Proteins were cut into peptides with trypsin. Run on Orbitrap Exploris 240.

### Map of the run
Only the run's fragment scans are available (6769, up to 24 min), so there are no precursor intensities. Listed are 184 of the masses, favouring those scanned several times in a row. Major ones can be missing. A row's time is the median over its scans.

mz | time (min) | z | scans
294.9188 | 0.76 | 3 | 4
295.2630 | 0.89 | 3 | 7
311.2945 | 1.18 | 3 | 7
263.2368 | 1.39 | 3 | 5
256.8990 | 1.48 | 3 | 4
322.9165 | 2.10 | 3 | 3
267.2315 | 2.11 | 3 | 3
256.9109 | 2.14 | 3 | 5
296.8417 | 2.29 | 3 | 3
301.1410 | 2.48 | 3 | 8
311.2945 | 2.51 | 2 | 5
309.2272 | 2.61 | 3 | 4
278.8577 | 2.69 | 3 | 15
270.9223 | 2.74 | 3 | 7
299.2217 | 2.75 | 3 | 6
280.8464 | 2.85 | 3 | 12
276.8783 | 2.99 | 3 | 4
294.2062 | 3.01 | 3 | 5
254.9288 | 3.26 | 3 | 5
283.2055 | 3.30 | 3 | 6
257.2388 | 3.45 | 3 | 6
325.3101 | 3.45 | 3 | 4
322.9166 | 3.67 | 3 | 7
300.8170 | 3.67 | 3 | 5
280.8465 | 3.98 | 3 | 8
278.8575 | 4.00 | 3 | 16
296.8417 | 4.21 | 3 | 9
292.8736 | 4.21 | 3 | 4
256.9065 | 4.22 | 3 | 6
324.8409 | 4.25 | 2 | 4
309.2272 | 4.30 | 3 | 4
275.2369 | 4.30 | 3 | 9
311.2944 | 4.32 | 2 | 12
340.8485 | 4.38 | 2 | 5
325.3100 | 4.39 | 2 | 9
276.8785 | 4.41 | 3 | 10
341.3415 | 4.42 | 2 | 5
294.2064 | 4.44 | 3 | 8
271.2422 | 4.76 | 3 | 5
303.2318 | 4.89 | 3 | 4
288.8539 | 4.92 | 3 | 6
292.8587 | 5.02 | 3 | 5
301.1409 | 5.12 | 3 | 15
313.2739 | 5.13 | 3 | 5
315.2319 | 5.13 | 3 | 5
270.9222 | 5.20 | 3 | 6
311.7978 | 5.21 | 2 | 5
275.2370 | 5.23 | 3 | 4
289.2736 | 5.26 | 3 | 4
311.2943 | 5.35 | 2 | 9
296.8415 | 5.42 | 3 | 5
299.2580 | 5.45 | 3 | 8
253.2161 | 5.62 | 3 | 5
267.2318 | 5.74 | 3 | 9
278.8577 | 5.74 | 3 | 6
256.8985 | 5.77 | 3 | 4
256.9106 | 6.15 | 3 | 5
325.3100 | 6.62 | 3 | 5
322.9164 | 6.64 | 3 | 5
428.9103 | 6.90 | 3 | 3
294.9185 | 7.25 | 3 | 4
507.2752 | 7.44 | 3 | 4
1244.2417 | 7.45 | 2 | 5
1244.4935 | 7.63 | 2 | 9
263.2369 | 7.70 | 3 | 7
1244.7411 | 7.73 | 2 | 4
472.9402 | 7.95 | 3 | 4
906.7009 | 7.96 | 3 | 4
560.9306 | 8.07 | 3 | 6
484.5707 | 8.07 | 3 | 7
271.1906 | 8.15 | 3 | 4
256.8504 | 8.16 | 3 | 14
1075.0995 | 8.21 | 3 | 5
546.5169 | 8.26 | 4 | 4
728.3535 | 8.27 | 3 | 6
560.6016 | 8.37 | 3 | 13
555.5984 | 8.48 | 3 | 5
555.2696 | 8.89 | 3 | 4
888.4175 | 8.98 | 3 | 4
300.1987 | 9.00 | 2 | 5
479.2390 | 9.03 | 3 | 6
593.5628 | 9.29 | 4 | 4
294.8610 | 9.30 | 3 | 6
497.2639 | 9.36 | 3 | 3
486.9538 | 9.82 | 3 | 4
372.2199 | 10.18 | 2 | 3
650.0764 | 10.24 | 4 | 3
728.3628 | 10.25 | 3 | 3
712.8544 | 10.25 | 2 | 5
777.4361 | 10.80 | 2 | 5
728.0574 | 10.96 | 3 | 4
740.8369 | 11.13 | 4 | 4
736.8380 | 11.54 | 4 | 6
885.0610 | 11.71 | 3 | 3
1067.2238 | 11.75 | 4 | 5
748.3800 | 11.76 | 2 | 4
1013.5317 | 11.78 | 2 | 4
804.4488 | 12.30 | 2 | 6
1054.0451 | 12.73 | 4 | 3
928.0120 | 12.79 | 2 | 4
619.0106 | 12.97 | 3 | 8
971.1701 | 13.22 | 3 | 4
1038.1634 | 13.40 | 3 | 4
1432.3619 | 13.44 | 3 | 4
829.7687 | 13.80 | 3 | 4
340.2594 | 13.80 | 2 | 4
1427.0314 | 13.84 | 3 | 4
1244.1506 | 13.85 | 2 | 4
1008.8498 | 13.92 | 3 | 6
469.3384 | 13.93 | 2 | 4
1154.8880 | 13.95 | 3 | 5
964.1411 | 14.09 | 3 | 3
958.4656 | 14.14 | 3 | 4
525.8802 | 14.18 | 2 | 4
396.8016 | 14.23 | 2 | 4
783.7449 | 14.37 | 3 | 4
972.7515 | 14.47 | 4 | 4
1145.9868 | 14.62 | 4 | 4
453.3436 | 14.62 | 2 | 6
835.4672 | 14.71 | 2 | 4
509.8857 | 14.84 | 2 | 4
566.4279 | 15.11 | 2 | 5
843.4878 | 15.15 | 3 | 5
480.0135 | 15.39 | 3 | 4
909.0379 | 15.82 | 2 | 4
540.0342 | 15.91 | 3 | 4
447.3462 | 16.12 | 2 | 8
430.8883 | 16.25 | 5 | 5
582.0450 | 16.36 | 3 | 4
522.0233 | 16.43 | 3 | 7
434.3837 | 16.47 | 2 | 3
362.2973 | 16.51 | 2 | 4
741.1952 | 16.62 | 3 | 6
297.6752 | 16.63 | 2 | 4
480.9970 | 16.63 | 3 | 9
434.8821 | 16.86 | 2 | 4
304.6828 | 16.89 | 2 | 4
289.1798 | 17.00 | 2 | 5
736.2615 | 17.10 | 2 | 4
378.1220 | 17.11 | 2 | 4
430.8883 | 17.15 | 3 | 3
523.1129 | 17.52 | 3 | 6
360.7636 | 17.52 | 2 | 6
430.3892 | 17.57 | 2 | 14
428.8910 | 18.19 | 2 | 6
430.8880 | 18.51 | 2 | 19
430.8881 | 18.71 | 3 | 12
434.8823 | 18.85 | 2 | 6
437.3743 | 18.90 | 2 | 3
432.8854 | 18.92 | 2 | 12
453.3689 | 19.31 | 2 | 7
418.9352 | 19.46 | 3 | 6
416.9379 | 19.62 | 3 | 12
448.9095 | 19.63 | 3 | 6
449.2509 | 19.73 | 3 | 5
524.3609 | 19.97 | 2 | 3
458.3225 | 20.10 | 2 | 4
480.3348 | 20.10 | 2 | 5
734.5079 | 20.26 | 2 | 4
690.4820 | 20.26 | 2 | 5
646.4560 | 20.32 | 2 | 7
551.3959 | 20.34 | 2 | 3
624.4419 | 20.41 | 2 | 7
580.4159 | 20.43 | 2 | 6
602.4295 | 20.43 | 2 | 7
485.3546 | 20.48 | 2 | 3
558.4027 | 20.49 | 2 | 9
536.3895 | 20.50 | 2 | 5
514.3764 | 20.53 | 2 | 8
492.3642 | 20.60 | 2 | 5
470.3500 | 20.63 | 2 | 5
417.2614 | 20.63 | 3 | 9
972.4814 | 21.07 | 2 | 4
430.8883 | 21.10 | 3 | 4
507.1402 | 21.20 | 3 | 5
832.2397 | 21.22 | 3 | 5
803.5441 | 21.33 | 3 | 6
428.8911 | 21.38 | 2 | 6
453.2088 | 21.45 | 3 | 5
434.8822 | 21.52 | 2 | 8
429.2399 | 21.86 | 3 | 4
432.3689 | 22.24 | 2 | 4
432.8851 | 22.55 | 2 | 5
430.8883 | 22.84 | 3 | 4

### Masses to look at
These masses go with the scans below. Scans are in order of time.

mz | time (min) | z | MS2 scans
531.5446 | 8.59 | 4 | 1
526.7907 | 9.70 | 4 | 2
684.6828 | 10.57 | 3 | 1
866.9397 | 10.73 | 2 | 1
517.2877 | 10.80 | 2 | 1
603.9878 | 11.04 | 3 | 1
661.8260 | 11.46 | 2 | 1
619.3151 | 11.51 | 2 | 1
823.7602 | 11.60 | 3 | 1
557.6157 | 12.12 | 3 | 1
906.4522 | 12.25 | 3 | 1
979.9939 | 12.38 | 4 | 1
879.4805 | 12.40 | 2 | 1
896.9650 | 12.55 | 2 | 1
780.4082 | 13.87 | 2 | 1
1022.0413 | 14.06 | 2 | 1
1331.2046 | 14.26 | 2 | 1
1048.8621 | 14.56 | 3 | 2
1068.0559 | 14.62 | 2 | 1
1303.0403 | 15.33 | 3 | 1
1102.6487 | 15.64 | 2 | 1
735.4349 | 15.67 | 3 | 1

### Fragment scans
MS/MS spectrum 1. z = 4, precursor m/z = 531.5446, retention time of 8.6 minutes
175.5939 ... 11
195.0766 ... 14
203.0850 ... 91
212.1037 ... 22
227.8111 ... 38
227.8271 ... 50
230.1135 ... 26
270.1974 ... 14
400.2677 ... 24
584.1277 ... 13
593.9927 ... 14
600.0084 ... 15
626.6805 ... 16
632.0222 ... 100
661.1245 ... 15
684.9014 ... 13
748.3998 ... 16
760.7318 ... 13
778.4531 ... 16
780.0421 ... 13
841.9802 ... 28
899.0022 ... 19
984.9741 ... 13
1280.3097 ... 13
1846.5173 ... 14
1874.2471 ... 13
Hits:
1) TQPNQSVKLEVLRDDKPR (prob. 90%)
Assignments: 212.1037 b2-H2O, 230.1135 b2, 400.2677 y3, 632.0222 y16³⁺, 684.9014 y11²⁺, 841.9802 y14²⁺, 899.0022 y15²⁺

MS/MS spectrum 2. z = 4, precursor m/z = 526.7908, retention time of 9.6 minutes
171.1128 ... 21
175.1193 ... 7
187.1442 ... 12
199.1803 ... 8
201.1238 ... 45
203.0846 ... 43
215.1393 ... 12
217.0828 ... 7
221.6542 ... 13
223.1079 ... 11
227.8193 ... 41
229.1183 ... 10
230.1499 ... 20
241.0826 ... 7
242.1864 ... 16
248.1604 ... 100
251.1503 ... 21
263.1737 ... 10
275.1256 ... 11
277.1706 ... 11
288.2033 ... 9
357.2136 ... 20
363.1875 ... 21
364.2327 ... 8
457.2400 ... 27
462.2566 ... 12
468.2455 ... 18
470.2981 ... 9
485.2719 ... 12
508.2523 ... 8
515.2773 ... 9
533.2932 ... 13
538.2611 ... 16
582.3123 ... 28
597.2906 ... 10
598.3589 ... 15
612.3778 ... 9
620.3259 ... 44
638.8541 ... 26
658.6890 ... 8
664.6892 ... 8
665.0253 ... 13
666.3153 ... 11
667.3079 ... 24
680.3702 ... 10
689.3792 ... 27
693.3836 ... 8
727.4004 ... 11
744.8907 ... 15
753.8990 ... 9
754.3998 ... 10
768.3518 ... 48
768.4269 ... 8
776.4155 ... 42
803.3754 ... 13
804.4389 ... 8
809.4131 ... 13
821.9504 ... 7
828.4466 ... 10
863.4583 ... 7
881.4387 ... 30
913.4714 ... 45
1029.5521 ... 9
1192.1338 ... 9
Hits:
1) LKDIQETLLHHGVSAVDTK (prob. 99%)
Assignments: 171.1128 internal AV, 187.1442 internal TL-CO, 201.1238 internal DI-CO, 215.1393 internal TL, 217.0828 internal DT, 229.1183 internal DI, 230.1499 y2-H2O, 242.1864 b2, 248.1604 y2, 251.1503 internal LH, 275.1256 internal HH, 357.2136 b3, 363.1875 y3, 364.2327 internal LLH, 457.2400 y9²⁺, 462.2566 y4, 470.2981 b4, 485.2719 internal KDIQ, 515.2773 y5-H2O, 533.2932 y5, 582.3123 y11²⁺, 598.3589 b5, 620.3259 y6, 638.8541 y12²⁺, 680.3702 y13-H2O²⁺, 689.3792 y13²⁺, 693.3836 b12²⁺, 727.4004 b6, 744.8907 y14-H2O²⁺, 753.8990 y14²⁺, 754.3998 y14²⁺+i, 776.4155 y8, 809.4131 y15-NH3²⁺, 821.9504 b15²⁺, 828.4466 b7, 913.4714 y9

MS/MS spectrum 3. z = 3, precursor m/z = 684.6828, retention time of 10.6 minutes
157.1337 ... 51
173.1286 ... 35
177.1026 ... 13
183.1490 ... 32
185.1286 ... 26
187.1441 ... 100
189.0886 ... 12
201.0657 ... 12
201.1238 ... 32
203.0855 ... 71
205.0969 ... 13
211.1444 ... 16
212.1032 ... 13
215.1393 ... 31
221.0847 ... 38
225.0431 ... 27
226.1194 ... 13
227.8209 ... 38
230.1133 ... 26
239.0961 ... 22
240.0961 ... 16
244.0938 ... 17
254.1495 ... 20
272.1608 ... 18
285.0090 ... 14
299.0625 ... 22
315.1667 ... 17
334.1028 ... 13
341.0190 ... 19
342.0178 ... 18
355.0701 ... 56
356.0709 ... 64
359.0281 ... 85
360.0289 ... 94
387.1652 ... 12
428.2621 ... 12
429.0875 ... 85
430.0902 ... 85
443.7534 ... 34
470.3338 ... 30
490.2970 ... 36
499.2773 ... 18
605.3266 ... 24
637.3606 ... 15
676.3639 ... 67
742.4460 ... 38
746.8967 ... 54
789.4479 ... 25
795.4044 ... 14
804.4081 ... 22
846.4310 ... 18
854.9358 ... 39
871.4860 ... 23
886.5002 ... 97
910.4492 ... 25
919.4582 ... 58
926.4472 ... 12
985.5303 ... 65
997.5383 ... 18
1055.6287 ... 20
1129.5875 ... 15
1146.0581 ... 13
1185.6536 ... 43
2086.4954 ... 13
Hits:
1) TLETDGYQAIQITTGERR (prob. 60%)
2) anything else (prob. 40%)
Assignments: 187.1441 a2, 215.1393 b2, 499.2773 y4-H2O, 746.8967 y13²⁺, 795.4044 y14-H2O²⁺, 804.4081 y14²⁺, 854.9358 y15²⁺, 910.4492 y16-H2O²⁺, 919.4582 y16²⁺
Apparently also in the isolation window: AISLNEGNTPLIK, charge 2, m/z 685.39; its peaks: 185.1286 b2, 272.1608 b3, 470.3338 y4, 742.4460 y7, 871.4860 y8, 985.5303 y9, 1185.6536 y11

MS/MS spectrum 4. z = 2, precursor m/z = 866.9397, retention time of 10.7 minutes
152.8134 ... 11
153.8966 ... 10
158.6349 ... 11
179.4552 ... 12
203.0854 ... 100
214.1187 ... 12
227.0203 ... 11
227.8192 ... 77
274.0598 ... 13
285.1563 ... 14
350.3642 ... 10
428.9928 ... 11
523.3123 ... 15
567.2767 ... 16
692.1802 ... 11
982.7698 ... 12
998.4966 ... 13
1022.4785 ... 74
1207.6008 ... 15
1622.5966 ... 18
Hits:
1) VNAEIALPGSDVEYQK (prob. 90%)
Assignments: 214.1187 b2, 285.1563 b3, 567.2767 y4, 1022.4785 y9

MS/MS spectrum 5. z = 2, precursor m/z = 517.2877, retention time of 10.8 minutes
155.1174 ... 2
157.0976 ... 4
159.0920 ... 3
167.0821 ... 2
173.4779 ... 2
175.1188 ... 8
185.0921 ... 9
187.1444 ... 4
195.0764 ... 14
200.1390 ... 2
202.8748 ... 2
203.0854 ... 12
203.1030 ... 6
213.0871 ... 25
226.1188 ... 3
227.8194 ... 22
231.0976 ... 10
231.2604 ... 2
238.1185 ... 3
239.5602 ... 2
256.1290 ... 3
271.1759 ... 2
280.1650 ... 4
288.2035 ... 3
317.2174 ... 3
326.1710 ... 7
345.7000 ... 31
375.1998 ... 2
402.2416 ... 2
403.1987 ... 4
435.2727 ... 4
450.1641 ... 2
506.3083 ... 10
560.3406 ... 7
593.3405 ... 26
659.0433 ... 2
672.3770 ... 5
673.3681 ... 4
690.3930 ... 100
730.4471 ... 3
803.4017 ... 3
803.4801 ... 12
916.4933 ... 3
Hits:
1) ETLPSAFIR (prob. 99%)
Assignments: 157.0976 internal PS-CO, 167.0821 internal PS-H2O, 175.1188 y1, 185.0921 internal PS, 203.1030 a2, 213.0871 b2-H2O, 231.0976 b2, 238.1185 internal PSA-H2O, 256.1290 internal PSA, 271.1759 y2-NH3, 288.2035 y2, 326.1710 b3-H2O, 345.7000 y6²⁺, 402.2416 y7²⁺, 403.1987 internal PSAF, 435.2727 y3, 506.3083 y4, 593.3405 y5, 672.3770 y6-H2O, 673.3681 y6-NH3, 690.3930 y6, 803.4801 y7

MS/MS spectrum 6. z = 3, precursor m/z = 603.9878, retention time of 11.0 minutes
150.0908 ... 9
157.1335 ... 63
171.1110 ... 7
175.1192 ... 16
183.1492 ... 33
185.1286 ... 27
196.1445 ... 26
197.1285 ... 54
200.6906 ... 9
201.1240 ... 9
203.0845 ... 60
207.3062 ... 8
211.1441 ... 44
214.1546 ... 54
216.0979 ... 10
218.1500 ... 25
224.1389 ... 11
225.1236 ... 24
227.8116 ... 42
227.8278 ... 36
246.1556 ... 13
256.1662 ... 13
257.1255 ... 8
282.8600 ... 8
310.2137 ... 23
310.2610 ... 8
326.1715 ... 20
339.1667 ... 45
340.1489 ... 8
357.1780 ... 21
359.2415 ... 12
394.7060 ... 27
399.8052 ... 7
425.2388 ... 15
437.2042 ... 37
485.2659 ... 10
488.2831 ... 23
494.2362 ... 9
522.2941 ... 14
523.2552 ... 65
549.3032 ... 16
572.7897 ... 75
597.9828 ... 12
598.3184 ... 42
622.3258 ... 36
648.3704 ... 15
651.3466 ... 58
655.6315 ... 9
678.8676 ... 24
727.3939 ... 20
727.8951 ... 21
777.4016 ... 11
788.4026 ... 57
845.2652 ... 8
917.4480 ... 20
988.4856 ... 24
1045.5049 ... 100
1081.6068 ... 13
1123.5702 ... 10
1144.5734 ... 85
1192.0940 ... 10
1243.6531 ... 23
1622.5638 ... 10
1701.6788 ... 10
Hits:
1) QLDPLVVGAEHYEIAR (prob. 99%)
Assignments: 157.1335 internal IA-CO, 175.1192 y1, 183.1492 internal PL-CO, 185.1286 internal IA, 211.1441 internal PL, 214.1546 a2, 224.1389 b2-H2O, 225.1236 b2-NH3, 246.1556 y2, 256.1662 internal VVG, 310.2137 internal PLV, 326.1715 internal LDP, 339.1667 b3-H2O, 340.1489 b3-NH3, 357.1780 b3, 359.2415 y3, 394.7060 y6²⁺, 425.2388 internal DPLV, 437.2042 b4-NH3, 485.2659 y13³⁺, 488.2831 y4, 523.2552 y9²⁺, 549.3032 b5-H2O, 572.7897 y10²⁺, 597.9828 precursor-H2O³⁺, 598.3184 precursor-NH3³⁺, 622.3258 y11²⁺, 648.3704 b6-H2O, 651.3466 y5, 678.8676 y12²⁺, 727.3939 y13²⁺, 727.8951 y13²⁺+i, 788.4026 y6, 917.4480 y7, 988.4856 y8, 1045.5049 y9, 1144.5734 y10, 1243.6531 y11

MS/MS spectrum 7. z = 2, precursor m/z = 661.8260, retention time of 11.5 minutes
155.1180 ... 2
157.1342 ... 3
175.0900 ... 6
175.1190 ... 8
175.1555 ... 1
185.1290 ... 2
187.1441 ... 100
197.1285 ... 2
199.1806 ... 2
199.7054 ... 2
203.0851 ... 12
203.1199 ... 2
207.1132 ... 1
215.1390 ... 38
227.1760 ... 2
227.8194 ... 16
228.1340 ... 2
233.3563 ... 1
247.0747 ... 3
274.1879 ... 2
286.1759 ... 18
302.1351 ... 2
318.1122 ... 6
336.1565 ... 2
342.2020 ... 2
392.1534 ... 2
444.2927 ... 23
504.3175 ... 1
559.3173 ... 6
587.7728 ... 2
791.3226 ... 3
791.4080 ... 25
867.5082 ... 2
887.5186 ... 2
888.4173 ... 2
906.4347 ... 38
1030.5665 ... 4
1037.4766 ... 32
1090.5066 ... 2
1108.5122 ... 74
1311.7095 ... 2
Hits:
1) TIAMDMTDGLVR (prob. 99%)
Assignments: 157.1342 internal IA-CO, 175.0900 internal AM-CO, 175.1190 y1, 185.1290 internal IA, 187.1441 a2, 197.1285 b2-H2O, 203.0851 internal AM, 215.1390 b2, 247.0747 internal MD, 274.1879 y2, 286.1759 b3, 318.1122 internal AMD, 444.2927 y4, 559.3173 y5, 791.4080 y7, 888.4173 y8-H2O, 906.4347 y8, 1037.4766 y9, 1090.5066 y10-H2O, 1108.5122 y10

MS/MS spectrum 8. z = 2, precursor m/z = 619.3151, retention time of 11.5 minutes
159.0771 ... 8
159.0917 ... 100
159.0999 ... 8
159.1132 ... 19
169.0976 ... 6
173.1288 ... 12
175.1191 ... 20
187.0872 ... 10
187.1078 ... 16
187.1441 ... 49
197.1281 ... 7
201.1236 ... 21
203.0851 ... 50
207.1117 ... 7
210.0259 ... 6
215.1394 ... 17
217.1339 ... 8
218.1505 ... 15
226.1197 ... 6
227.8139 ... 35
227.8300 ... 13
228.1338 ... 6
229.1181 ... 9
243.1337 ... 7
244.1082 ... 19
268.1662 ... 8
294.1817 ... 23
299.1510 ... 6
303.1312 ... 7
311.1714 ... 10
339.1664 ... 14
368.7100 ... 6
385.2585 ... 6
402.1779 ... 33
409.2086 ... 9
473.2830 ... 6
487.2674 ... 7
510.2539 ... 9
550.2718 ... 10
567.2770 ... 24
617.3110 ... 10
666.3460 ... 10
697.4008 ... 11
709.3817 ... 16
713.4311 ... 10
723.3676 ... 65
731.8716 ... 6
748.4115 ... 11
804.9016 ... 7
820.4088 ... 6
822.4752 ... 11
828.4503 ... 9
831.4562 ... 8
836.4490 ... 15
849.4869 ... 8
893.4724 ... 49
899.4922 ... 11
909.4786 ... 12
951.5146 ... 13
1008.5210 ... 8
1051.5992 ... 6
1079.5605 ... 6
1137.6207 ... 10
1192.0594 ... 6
Hits:
1) TGWGIGVGTDFK (prob. 99%)
Assignments: 159.0771 b2, 159.0917 imm W, 228.1338 internal GIG, 294.1817 y2, 402.1779 b4, 409.2086 y3, 510.2539 y4, 567.2770 y5, 666.3460 y6, 723.3676 y7, 836.4490 y8, 893.4724 y9, 1079.5605 y10

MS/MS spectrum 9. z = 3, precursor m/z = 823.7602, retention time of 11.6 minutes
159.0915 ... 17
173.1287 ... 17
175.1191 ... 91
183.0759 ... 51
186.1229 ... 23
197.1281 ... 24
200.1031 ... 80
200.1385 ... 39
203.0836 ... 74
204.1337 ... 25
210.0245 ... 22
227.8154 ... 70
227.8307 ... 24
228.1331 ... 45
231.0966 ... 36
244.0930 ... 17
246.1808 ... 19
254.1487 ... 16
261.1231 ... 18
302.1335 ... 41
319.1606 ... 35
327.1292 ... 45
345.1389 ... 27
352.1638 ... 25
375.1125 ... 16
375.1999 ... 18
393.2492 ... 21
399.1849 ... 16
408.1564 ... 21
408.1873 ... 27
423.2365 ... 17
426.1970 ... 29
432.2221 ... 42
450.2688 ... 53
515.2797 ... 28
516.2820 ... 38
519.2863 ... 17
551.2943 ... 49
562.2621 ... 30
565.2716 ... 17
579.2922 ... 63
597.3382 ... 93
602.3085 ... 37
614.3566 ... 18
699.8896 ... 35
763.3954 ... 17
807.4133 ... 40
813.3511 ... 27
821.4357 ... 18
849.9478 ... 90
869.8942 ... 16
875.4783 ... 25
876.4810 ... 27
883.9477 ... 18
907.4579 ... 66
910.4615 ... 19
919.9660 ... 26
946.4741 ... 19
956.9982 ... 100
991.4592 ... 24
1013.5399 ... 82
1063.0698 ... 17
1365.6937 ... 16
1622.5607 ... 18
Hits:
1) ENTVIVDGAGDANQIAERVTQIR (prob. 90%)
Assignments: 175.1191 y1, 244.0930 b2, 327.1292 b3-H2O, 345.1389 b3, 426.1970 b4-H2O, 699.8896 y12²⁺, 821.4357 y15²⁺, 849.9478 y16²⁺, 907.4579 y17²⁺, 956.9982 y18²⁺, 1013.5399 y19²⁺, 1063.0698 y20²⁺

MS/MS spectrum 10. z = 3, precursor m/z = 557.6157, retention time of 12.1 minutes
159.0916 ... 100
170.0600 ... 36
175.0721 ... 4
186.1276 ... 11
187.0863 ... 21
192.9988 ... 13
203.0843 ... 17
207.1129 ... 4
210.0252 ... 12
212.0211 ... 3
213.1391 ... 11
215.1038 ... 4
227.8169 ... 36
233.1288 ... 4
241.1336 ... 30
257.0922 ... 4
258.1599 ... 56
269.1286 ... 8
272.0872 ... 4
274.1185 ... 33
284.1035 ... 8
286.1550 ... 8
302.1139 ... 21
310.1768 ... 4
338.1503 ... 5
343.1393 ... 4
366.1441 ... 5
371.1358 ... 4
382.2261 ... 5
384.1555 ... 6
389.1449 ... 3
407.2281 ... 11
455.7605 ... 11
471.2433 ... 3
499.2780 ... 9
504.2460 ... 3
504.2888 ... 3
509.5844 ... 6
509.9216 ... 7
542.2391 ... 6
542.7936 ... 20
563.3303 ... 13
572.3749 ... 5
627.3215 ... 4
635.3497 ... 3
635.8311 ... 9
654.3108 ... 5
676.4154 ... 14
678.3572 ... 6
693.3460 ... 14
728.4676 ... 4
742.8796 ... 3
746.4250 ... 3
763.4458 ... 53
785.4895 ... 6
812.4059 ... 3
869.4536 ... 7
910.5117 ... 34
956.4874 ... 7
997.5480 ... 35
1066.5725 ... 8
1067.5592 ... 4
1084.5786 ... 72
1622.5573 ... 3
Hits:
1) WVDWSSFSIRPYK (prob. 99%)
Assignments: 159.0916 imm W, 175.0721 internal SS, 215.1038 internal VD, 258.1599 a2, 274.1185 internal WS, 286.1550 b2, 302.1139 internal DW, 310.1768 y2, 371.1358 internal DWS-H2O, 382.2261 y6²⁺, 389.1449 internal DWS, 407.2281 y3, 455.7605 y7²⁺, 499.2780 y8²⁺, 504.2888 internal FSIR, 542.7936 y9²⁺, 563.3303 y4, 627.3215 y10-NH3²⁺, 635.8311 y10²⁺, 676.4154 y5, 693.3460 y11²⁺, 742.8796 y12²⁺, 746.4250 y6-NH3, 763.4458 y6, 910.5117 y7, 997.5480 y8, 1066.5725 y9-H2O, 1067.5592 y9-NH3, 1084.5786 y9

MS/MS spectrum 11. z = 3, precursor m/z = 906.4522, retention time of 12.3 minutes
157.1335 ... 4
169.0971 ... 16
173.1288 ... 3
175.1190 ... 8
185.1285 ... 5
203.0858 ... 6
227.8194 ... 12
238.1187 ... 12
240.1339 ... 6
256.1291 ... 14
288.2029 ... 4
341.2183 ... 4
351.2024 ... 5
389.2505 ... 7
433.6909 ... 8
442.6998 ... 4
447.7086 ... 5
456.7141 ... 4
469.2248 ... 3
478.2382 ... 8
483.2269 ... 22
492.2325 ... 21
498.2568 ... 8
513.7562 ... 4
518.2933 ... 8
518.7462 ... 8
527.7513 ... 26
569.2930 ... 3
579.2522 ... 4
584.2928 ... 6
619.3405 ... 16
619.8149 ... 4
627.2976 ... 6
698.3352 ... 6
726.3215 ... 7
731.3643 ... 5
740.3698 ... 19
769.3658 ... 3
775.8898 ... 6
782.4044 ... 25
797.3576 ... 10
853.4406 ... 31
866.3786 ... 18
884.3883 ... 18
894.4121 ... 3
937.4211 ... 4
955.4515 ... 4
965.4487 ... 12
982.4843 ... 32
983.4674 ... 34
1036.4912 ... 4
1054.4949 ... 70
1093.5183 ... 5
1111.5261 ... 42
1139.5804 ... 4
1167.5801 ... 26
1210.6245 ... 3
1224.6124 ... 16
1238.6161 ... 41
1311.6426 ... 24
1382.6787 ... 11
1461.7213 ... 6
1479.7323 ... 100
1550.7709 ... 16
Hits:
1) APTHGDFASVAIAPASLEEAYTETIR (prob. 99%)
Assignments: 157.1335 internal AI-CO, 169.0971 b2, 175.1190 y1, 185.1285 internal AI, 238.1187 internal PAS-H2O, 240.1339 internal APA, 256.1291 internal PAS, 288.2029 y2, 389.2505 y3, 433.6909 b9-H2O²⁺, 442.6998 b9²⁺, 483.2269 b10-H2O²⁺, 492.2325 b10²⁺, 498.2568 internal PASLE, 518.2933 y4, 518.7462 b11-H2O²⁺, 527.7513 b11²⁺, 579.2522 b6, 584.2928 b12²⁺, 619.3405 y5, 619.8149 b13²⁺, 627.2976 internal PASLEE, 726.3215 b7, 731.3643 y13-H2O²⁺, 740.3698 y13²⁺, 769.3658 a8, 775.8898 y14²⁺, 782.4044 y6, 797.3576 b8, 853.4406 y7, 866.3786 b9-H2O, 884.3883 b9, 965.4487 b10-H2O, 982.4843 y8, 1036.4912 b11-H2O, 1054.4949 b11, 1093.5183 y9-H2O, 1111.5261 y9, 1139.5804 a12, 1167.5801 b12, 1210.6245 a13, 1224.6124 y10, 1238.6161 b13, 1311.6426 y11, 1382.6787 y12, 1461.7213 y13-H2O, 1479.7323 y13, 1550.7709 y14

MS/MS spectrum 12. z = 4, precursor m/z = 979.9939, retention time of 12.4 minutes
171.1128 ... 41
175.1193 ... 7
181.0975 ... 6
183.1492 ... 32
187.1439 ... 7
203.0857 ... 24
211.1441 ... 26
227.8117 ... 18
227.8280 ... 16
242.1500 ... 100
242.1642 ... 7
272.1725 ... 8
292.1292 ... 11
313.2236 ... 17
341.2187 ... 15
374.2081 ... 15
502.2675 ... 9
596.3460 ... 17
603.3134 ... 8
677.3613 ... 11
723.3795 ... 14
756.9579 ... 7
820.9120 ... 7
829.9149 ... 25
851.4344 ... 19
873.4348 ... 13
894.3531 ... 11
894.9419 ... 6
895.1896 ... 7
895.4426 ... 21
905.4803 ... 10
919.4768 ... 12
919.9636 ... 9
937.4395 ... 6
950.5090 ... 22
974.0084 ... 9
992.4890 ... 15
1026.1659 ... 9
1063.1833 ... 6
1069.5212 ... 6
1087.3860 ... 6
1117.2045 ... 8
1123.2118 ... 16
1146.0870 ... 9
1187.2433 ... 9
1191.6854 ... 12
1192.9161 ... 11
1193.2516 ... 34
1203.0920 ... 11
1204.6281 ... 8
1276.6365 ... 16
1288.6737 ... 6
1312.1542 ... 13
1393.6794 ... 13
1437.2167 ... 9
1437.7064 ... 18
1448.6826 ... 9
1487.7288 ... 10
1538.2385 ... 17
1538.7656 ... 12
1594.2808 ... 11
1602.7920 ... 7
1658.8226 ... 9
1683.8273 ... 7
Hits:
1) AVAVPIYQTTSYAFDNTQHGADLFDLKVQGNIYTR (prob. 99%)
Assignments: 171.1128 b2, 175.1193 y1, 183.1492 internal PI-CO, 211.1441 internal PI, 242.1500 b3, 292.1292 internal YQ, 313.2236 a4, 341.2187 b4, 374.2081 internal PIY, 502.2675 internal PIYQ, 596.3460 y10²⁺, 603.3134 internal PIYQT, 723.3795 y6, 851.4344 y7, 905.4803 y16²⁺, 950.5090 y8, 974.0084 y17²⁺, 1191.6854 y10, 1192.9161 y31³⁺, 1193.2516 y31³⁺+i, 1203.0920 y21²⁺, 1276.6365 y22²⁺, 1312.1542 y23²⁺, 1393.6794 y24²⁺, 1487.7288 y26²⁺, 1538.2385 y27²⁺, 1683.8273 y29²⁺

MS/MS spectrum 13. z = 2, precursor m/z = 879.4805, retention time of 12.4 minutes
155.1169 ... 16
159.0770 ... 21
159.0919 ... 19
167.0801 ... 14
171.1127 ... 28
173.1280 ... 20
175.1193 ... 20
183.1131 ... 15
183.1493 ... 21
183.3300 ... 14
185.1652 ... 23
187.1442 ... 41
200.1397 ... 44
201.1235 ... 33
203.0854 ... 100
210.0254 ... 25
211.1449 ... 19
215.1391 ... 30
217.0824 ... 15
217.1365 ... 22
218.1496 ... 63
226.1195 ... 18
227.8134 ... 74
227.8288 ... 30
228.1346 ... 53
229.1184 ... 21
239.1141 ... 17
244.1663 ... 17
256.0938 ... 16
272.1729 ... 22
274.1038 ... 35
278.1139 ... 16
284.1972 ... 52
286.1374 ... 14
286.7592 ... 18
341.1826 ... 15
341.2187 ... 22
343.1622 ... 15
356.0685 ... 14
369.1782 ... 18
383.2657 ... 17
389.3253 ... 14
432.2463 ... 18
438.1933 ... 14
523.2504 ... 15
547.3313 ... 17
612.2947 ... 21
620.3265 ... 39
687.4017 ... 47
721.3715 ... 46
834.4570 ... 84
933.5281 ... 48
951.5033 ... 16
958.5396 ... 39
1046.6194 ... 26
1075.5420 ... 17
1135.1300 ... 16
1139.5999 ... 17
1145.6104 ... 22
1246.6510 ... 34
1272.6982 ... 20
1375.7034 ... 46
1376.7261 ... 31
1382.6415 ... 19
Hits:
1) GILVETTDEIGALEVAK (prob. 90%)
Assignments: 171.1127 b2, 200.1397 y2-H2O, 201.1235 y2-NH3, 218.1496 y2, 284.1972 b3, 383.2657 b4, 687.4017 y7, 1145.6104 y11, 1246.6510 y12, 1375.7034 y13

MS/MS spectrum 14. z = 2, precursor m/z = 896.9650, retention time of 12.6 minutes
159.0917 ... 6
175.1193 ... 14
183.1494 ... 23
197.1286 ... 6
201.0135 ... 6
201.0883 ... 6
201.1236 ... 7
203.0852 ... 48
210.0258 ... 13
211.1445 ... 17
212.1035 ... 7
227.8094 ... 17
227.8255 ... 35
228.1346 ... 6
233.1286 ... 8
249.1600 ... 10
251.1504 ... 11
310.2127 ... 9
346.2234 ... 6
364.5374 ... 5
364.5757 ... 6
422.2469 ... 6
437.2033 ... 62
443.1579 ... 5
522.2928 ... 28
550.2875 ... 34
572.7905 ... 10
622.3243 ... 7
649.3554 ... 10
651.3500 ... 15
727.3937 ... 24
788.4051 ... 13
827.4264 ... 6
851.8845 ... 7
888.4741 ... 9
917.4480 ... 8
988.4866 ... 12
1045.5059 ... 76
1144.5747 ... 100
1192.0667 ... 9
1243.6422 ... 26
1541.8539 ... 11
Relative to scan 6, the neutral mass is about 17.03 Da lighter. The peaks in common include scan 6's y7, y8, y9, y10, y10²⁺, y11, y11²⁺ and y13²⁺.
Hits:
1) [-17.0265]-QLDPLVVGAEHYEIAR (prob. 99%)
Assignments: 175.1193 y1, 183.1494 internal PL-CO, 197.1286 a2, 201.0883 internal AE, 211.1445 internal PL, 228.1346 internal VGA, 310.2127 internal PLV, 437.2033 b4, 522.2928 a5, 550.2875 b5, 572.7905 y10²⁺, 622.3243 y11²⁺, 649.3554 b6, 651.3500 y5, 727.3937 y13²⁺, 788.4051 y6, 917.4480 y7, 988.4866 y8, 1045.5059 y9, 1144.5747 y10, 1243.6422 y11

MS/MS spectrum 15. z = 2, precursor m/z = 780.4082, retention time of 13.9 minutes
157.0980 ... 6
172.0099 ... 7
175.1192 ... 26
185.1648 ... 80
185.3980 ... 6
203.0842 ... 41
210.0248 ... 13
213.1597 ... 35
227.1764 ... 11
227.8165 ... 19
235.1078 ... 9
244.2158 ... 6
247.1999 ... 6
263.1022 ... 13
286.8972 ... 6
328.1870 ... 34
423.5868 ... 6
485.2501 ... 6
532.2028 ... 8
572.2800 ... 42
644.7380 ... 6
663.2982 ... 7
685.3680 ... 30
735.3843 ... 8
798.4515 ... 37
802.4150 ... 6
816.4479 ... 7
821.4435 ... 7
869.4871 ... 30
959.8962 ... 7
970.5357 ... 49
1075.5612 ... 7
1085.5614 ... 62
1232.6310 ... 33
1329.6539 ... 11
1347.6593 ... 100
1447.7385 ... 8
Hits:
1) IVDFDTALISYFR (prob. 99%)
Assignments: 175.1192 y1, 185.1648 a2, 213.1597 b2, 227.1764 internal LI, 235.1078 internal DF-CO, 263.1022 internal DF, 328.1870 b3, 485.2501 y3, 572.2800 y4, 685.3680 y5, 798.4515 y6, 869.4871 y7, 970.5357 y8, 1075.5612 b10, 1085.5614 y9, 1232.6310 y10, 1329.6539 y11-H2O, 1347.6593 y11

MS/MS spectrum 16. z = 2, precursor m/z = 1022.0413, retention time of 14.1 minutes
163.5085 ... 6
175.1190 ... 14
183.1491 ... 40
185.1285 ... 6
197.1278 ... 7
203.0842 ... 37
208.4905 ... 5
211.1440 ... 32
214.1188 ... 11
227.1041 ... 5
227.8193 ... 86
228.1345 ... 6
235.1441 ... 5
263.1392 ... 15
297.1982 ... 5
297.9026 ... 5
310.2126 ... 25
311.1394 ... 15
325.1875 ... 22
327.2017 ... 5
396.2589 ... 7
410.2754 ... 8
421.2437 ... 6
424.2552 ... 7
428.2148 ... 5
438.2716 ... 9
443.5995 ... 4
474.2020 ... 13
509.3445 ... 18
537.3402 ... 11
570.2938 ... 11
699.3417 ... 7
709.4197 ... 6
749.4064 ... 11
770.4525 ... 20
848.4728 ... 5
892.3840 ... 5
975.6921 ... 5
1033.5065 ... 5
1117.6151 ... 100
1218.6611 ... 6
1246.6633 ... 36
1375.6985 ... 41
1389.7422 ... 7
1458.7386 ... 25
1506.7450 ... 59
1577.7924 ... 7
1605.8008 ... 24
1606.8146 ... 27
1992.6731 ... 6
Hits:
1) GGLPIVMEEPATVAWFGLR (prob. 99%)
Assignments: 175.1190 y1, 228.1345 b3, 310.2126 internal PIV, 325.1875 b4, 410.2754 a5, 438.2716 b5, 509.3445 a6, 537.3402 b6, 570.2938 internal PIVME, 699.3417 internal PIVMEE, 749.4064 y6, 848.4728 y7, 1117.6151 y10, 1246.6633 y11, 1375.6985 y12, 1506.7450 y13, 1605.8008 y14, 1606.8146 y14+i

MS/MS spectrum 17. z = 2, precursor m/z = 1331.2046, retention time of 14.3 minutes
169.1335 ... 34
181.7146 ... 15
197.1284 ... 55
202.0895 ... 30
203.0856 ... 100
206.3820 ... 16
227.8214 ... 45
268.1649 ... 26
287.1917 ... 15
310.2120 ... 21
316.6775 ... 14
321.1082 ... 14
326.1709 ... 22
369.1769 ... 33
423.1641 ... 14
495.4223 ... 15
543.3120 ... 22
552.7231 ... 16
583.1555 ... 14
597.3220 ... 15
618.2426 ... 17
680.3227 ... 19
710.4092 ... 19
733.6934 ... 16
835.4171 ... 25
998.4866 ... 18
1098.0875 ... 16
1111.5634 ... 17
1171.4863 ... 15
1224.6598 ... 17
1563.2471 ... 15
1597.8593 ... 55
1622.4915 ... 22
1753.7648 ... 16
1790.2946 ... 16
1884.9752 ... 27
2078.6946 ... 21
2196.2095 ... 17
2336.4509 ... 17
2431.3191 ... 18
Hits:
1) GVDPVPVLATDPLYILYTSGTTGSPK (prob. 90%)
Assignments: 310.2120 internal PVL, 326.1709 internal DPL, 369.1769 b4, 835.4171 y9, 998.4866 y10, 1111.5634 y11, 1224.6598 y12, 1597.8593 y15, 1884.9752 y18

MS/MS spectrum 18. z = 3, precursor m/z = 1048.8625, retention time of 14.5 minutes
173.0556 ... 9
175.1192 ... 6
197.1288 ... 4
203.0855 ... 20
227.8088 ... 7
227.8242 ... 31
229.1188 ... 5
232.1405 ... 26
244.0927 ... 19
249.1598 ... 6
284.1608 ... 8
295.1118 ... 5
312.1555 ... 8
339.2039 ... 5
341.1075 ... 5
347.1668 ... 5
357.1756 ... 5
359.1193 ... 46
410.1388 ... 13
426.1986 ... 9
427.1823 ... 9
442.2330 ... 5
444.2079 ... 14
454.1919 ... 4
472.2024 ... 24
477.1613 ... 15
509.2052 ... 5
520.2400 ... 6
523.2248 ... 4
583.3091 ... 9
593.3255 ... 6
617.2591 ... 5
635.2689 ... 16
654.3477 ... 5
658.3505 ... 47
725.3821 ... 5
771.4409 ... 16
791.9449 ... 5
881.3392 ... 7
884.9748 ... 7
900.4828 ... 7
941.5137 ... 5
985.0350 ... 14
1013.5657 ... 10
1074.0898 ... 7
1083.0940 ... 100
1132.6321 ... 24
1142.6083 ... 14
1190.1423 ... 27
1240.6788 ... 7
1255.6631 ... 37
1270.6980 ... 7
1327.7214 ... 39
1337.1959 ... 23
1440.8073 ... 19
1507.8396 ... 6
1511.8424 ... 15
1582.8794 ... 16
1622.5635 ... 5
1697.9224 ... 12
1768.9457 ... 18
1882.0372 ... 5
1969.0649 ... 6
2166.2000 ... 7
Hits:
1) DGADLYMDVPVSIADAALGKELEIPTLDGR (prob. 99%)
Assignments: 173.0556 b2, 175.1192 y1, 197.1288 internal VP, 229.1188 internal DL, 232.1405 y2, 244.0927 b3, 284.1608 internal PVS, 295.1118 internal YM, 312.1555 internal DVP, 341.1075 b4-H2O, 347.1668 y3, 357.1756 internal GADL, 359.1193 b4, 410.1388 internal YMD, 444.2079 a5, 454.1919 b5-H2O, 472.2024 b5, 509.2052 internal YMDV, 523.2248 internal DLYM, 583.3091 internal PVSIAD, 617.2591 b6-H2O, 635.2689 b6, 658.3505 y6, 771.4409 y7, 791.9449 y15²⁺, 881.3392 b8, 884.9748 y17²⁺, 900.4828 y8, 941.5137 y18²⁺, 985.0350 y19²⁺, 1013.5657 y9, 1074.0898 y21-H2O²⁺, 1083.0940 y21²⁺, 1132.6321 y22²⁺, 1142.6083 y10, 1190.1423 y23²⁺, 1255.6631 y24²⁺, 1270.6980 y11, 1327.7214 y12, 1337.1959 y25²⁺, 1440.8073 y13, 1511.8424 y14, 1582.8794 y15, 1697.9224 y16, 1768.9457 y17, 1882.0372 y18, 1969.0649 y19

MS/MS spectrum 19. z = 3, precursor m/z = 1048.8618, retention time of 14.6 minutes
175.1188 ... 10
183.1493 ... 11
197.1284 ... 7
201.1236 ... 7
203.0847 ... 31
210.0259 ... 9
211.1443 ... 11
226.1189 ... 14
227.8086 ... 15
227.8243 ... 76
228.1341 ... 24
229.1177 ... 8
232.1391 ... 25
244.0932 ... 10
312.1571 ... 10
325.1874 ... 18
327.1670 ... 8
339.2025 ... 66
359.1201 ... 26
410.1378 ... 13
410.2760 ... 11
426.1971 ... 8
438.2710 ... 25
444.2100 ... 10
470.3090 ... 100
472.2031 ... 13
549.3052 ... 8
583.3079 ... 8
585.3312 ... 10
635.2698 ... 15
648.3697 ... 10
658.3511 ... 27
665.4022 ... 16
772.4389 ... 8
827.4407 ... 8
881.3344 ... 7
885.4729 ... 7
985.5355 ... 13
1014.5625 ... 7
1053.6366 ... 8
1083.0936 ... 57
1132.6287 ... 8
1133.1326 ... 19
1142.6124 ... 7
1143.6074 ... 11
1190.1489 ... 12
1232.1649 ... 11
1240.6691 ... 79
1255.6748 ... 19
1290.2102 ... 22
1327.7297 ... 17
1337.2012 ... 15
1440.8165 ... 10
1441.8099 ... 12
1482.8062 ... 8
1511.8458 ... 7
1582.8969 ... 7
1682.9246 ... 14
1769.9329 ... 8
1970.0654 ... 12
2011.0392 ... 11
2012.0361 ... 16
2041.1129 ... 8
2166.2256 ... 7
The same precursor as scan 18 and at about the same time. Recurring here: scan 18's y13, y14, y15, y21²⁺, y22²⁺, y23²⁺, y24²⁺ and y25²⁺.
Hits:
1) DGADLYMDVPVSIADAALGKELEIPTLDGR (prob. 99%)
Assignments: 175.1188 y1, 232.1391 y2, 244.0932 b3, 312.1571 internal DVP, 359.1201 b4, 410.1378 internal YMD, 444.2100 a5, 472.2031 b5, 583.3079 internal PVSIAD, 635.2698 b6, 658.3511 y6, 881.3344 b8, 1083.0936 y21²⁺, 1132.6287 y22²⁺, 1133.1326 y22²⁺+i, 1142.6124 y10, 1190.1489 y23²⁺, 1255.6748 y24²⁺, 1327.7297 y12, 1337.2012 y25²⁺, 1440.8165 y13, 1441.8099 y13+i, 1511.8458 y14, 1582.8969 y15

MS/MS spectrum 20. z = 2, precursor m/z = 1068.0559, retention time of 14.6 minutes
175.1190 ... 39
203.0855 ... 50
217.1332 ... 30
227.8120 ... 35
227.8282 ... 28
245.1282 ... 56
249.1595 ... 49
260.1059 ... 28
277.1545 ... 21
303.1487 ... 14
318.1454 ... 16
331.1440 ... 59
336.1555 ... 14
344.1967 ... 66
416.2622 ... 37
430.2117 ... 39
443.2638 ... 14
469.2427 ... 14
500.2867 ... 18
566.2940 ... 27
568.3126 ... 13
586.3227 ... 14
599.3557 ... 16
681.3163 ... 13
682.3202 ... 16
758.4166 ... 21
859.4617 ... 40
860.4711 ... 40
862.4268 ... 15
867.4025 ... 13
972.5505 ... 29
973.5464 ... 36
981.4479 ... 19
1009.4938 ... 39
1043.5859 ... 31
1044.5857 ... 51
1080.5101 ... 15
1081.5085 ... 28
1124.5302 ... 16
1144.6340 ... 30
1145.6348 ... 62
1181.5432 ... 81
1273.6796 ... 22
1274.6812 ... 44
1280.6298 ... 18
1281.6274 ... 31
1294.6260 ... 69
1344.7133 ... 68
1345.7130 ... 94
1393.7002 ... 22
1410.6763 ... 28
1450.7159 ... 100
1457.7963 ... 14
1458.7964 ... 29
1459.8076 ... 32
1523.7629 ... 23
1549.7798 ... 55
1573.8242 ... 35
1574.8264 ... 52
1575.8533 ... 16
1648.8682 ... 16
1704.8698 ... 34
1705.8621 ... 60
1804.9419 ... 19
Hits:
1) ELPFVVGVLGDFSAASELER (prob. 99%)
Assignments: 175.1190 y1, 344.1967 internal PFV, 443.2638 internal PFVV, 469.2427 b4-H2O, 500.2867 internal PFVVG, 568.3126 b5-H2O, 586.3227 b5, 599.3557 internal PFVVGV, 862.4268 y8, 1009.4938 y9, 1124.5302 y10, 1181.5432 y11, 1273.6796 b12, 1294.6260 y12, 1393.7002 y13, 1450.7159 y14, 1549.7798 y15
Apparently also in the isolation window: GAMAVMDIAETAITNLDQIR, charge 2, m/z 1067.04; its peaks: 260.1059 b3, 331.1440 b4, 416.2622 y3, 430.2117 b5, 758.4166 y6, 859.4617 y7, 972.5505 y8, 1043.5859 y9, 1144.6340 y10, 1344.7133 y12, 1457.7963 y13

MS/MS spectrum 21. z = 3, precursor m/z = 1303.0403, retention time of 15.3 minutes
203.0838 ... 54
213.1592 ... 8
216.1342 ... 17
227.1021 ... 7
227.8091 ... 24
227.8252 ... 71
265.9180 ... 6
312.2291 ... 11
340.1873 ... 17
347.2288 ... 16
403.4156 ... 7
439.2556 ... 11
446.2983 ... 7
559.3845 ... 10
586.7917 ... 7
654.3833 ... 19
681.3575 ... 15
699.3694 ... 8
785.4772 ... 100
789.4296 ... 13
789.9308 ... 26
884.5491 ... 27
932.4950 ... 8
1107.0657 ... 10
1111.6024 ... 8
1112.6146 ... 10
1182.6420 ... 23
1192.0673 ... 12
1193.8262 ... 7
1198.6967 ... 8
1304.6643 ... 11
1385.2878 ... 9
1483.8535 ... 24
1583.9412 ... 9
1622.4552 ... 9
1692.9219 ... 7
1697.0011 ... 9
Hits:
1) VIVAINKDEEAPINAVADYWLVGDLNTVVPELVSKL (prob. 90%)
Assignments: 213.1592 b2, 312.2291 b3, 340.1873 internal PEL, 347.2288 y3, 439.2556 internal VPEL, 446.2983 y4, 559.3845 y5, 654.3833 internal PELVSK, 785.4772 y7, 789.4296 b15²⁺, 884.5491 y8, 1111.6024 b10, 1112.6146 b10+i, 1182.6420 b11, 1198.6967 y11, 1483.8535 y14

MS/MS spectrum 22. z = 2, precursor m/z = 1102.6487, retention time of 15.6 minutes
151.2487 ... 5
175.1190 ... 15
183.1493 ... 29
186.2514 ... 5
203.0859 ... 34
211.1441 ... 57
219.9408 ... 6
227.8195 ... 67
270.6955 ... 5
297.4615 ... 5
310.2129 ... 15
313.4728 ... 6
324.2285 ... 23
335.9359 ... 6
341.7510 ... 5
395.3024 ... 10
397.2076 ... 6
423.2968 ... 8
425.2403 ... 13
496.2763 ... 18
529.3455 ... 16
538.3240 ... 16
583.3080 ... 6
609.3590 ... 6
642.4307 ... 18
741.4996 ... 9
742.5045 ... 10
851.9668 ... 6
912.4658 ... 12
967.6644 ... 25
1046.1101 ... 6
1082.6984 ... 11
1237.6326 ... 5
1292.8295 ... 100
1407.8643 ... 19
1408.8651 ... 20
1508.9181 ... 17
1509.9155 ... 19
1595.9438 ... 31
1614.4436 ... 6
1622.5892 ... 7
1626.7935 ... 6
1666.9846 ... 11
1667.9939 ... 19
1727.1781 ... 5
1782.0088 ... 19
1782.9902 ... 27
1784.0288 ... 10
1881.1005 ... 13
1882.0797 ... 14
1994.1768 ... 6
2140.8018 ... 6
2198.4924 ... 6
Hits:
1) LPIVDASTDPLDLLVLGLALR (prob. 99%)
Assignments: 175.1190 y1, 183.1493 a2, 211.1441 b2, 310.2129 internal PIV, 324.2285 b3, 395.3024 a4, 423.2968 b4, 425.2403 internal PIVD, 496.2763 internal PIVDA, 529.3455 y5, 538.3240 b5, 583.3080 internal PIVDAS, 609.3590 b6, 642.4307 y6, 741.4996 y7, 912.4658 b9, 967.6644 y9, 1046.1101 y20²⁺, 1082.6984 y10, 1237.6326 b12, 1292.8295 y12, 1407.8643 y13, 1408.8651 y13+i, 1508.9181 y14, 1509.9155 y14+i, 1595.9438 y15, 1666.9846 y16, 1667.9939 y16+i, 1782.0088 y17, 1881.1005 y18, 1994.1768 y19

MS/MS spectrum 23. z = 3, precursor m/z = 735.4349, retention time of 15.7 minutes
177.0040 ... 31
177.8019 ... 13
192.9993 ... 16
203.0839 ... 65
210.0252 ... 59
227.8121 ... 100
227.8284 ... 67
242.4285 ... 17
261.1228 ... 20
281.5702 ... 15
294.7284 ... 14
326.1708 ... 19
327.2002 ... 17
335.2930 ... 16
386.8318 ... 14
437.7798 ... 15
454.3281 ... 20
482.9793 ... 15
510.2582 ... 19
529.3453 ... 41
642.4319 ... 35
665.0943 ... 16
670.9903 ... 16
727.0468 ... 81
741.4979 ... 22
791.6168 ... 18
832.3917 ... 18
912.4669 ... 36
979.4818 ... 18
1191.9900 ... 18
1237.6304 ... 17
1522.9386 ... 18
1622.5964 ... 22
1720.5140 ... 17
Same neutral mass as scan 22, at another charge and at about the same time. Recurring here: that scan's b9, b12, y5, y6 and y7.
Hits:
1) LPIVDASTDPLDLLVLGLALR (prob. 90%)
Assignments: 529.3453 y5, 642.4319 y6, 741.4979 y7, 912.4669 b9, 1237.6304 b12

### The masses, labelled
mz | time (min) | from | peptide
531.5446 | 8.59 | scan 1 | TQPNQSVKLEVLRDDKPR
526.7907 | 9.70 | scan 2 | LKDIQETLLHHGVSAVDTK
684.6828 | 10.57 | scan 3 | TLETDGYQAIQITTGERR (uncertain)
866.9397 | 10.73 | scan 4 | VNAEIALPGSDVEYQK
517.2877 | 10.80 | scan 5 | ETLPSAFIR
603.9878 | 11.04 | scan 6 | QLDPLVVGAEHYEIAR
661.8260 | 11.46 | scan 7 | TIAMDMTDGLVR
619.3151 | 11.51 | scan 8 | TGWGIGVGTDFK
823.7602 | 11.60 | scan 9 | ENTVIVDGAGDANQIAERVTQIR
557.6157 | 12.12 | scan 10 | WVDWSSFSIRPYK
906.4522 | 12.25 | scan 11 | APTHGDFASVAIAPASLEEAYTETIR
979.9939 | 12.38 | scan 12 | AVAVPIYQTTSYAFDNTQHGADLFDLKVQGNIYTR
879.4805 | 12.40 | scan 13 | GILVETTDEIGALEVAK
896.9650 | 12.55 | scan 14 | [-17.0265]-QLDPLVVGAEHYEIAR
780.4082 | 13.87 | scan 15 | IVDFDTALISYFR
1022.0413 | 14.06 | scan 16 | GGLPIVMEEPATVAWFGLR
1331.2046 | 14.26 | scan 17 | GVDPVPVLATDPLYILYTSGTTGSPK
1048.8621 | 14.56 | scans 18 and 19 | DGADLYMDVPVSIADAALGKELEIPTLDGR
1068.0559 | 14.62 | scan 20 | ELPFVVGVLGDFSAASELER
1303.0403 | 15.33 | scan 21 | VIVAINKDEEAPINAVADYWLVGDLNTVVPELVSKL
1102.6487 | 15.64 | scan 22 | LPIVDASTDPLDLLVLGLALR
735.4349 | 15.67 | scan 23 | LPIVDASTDPLDLLVLGLALR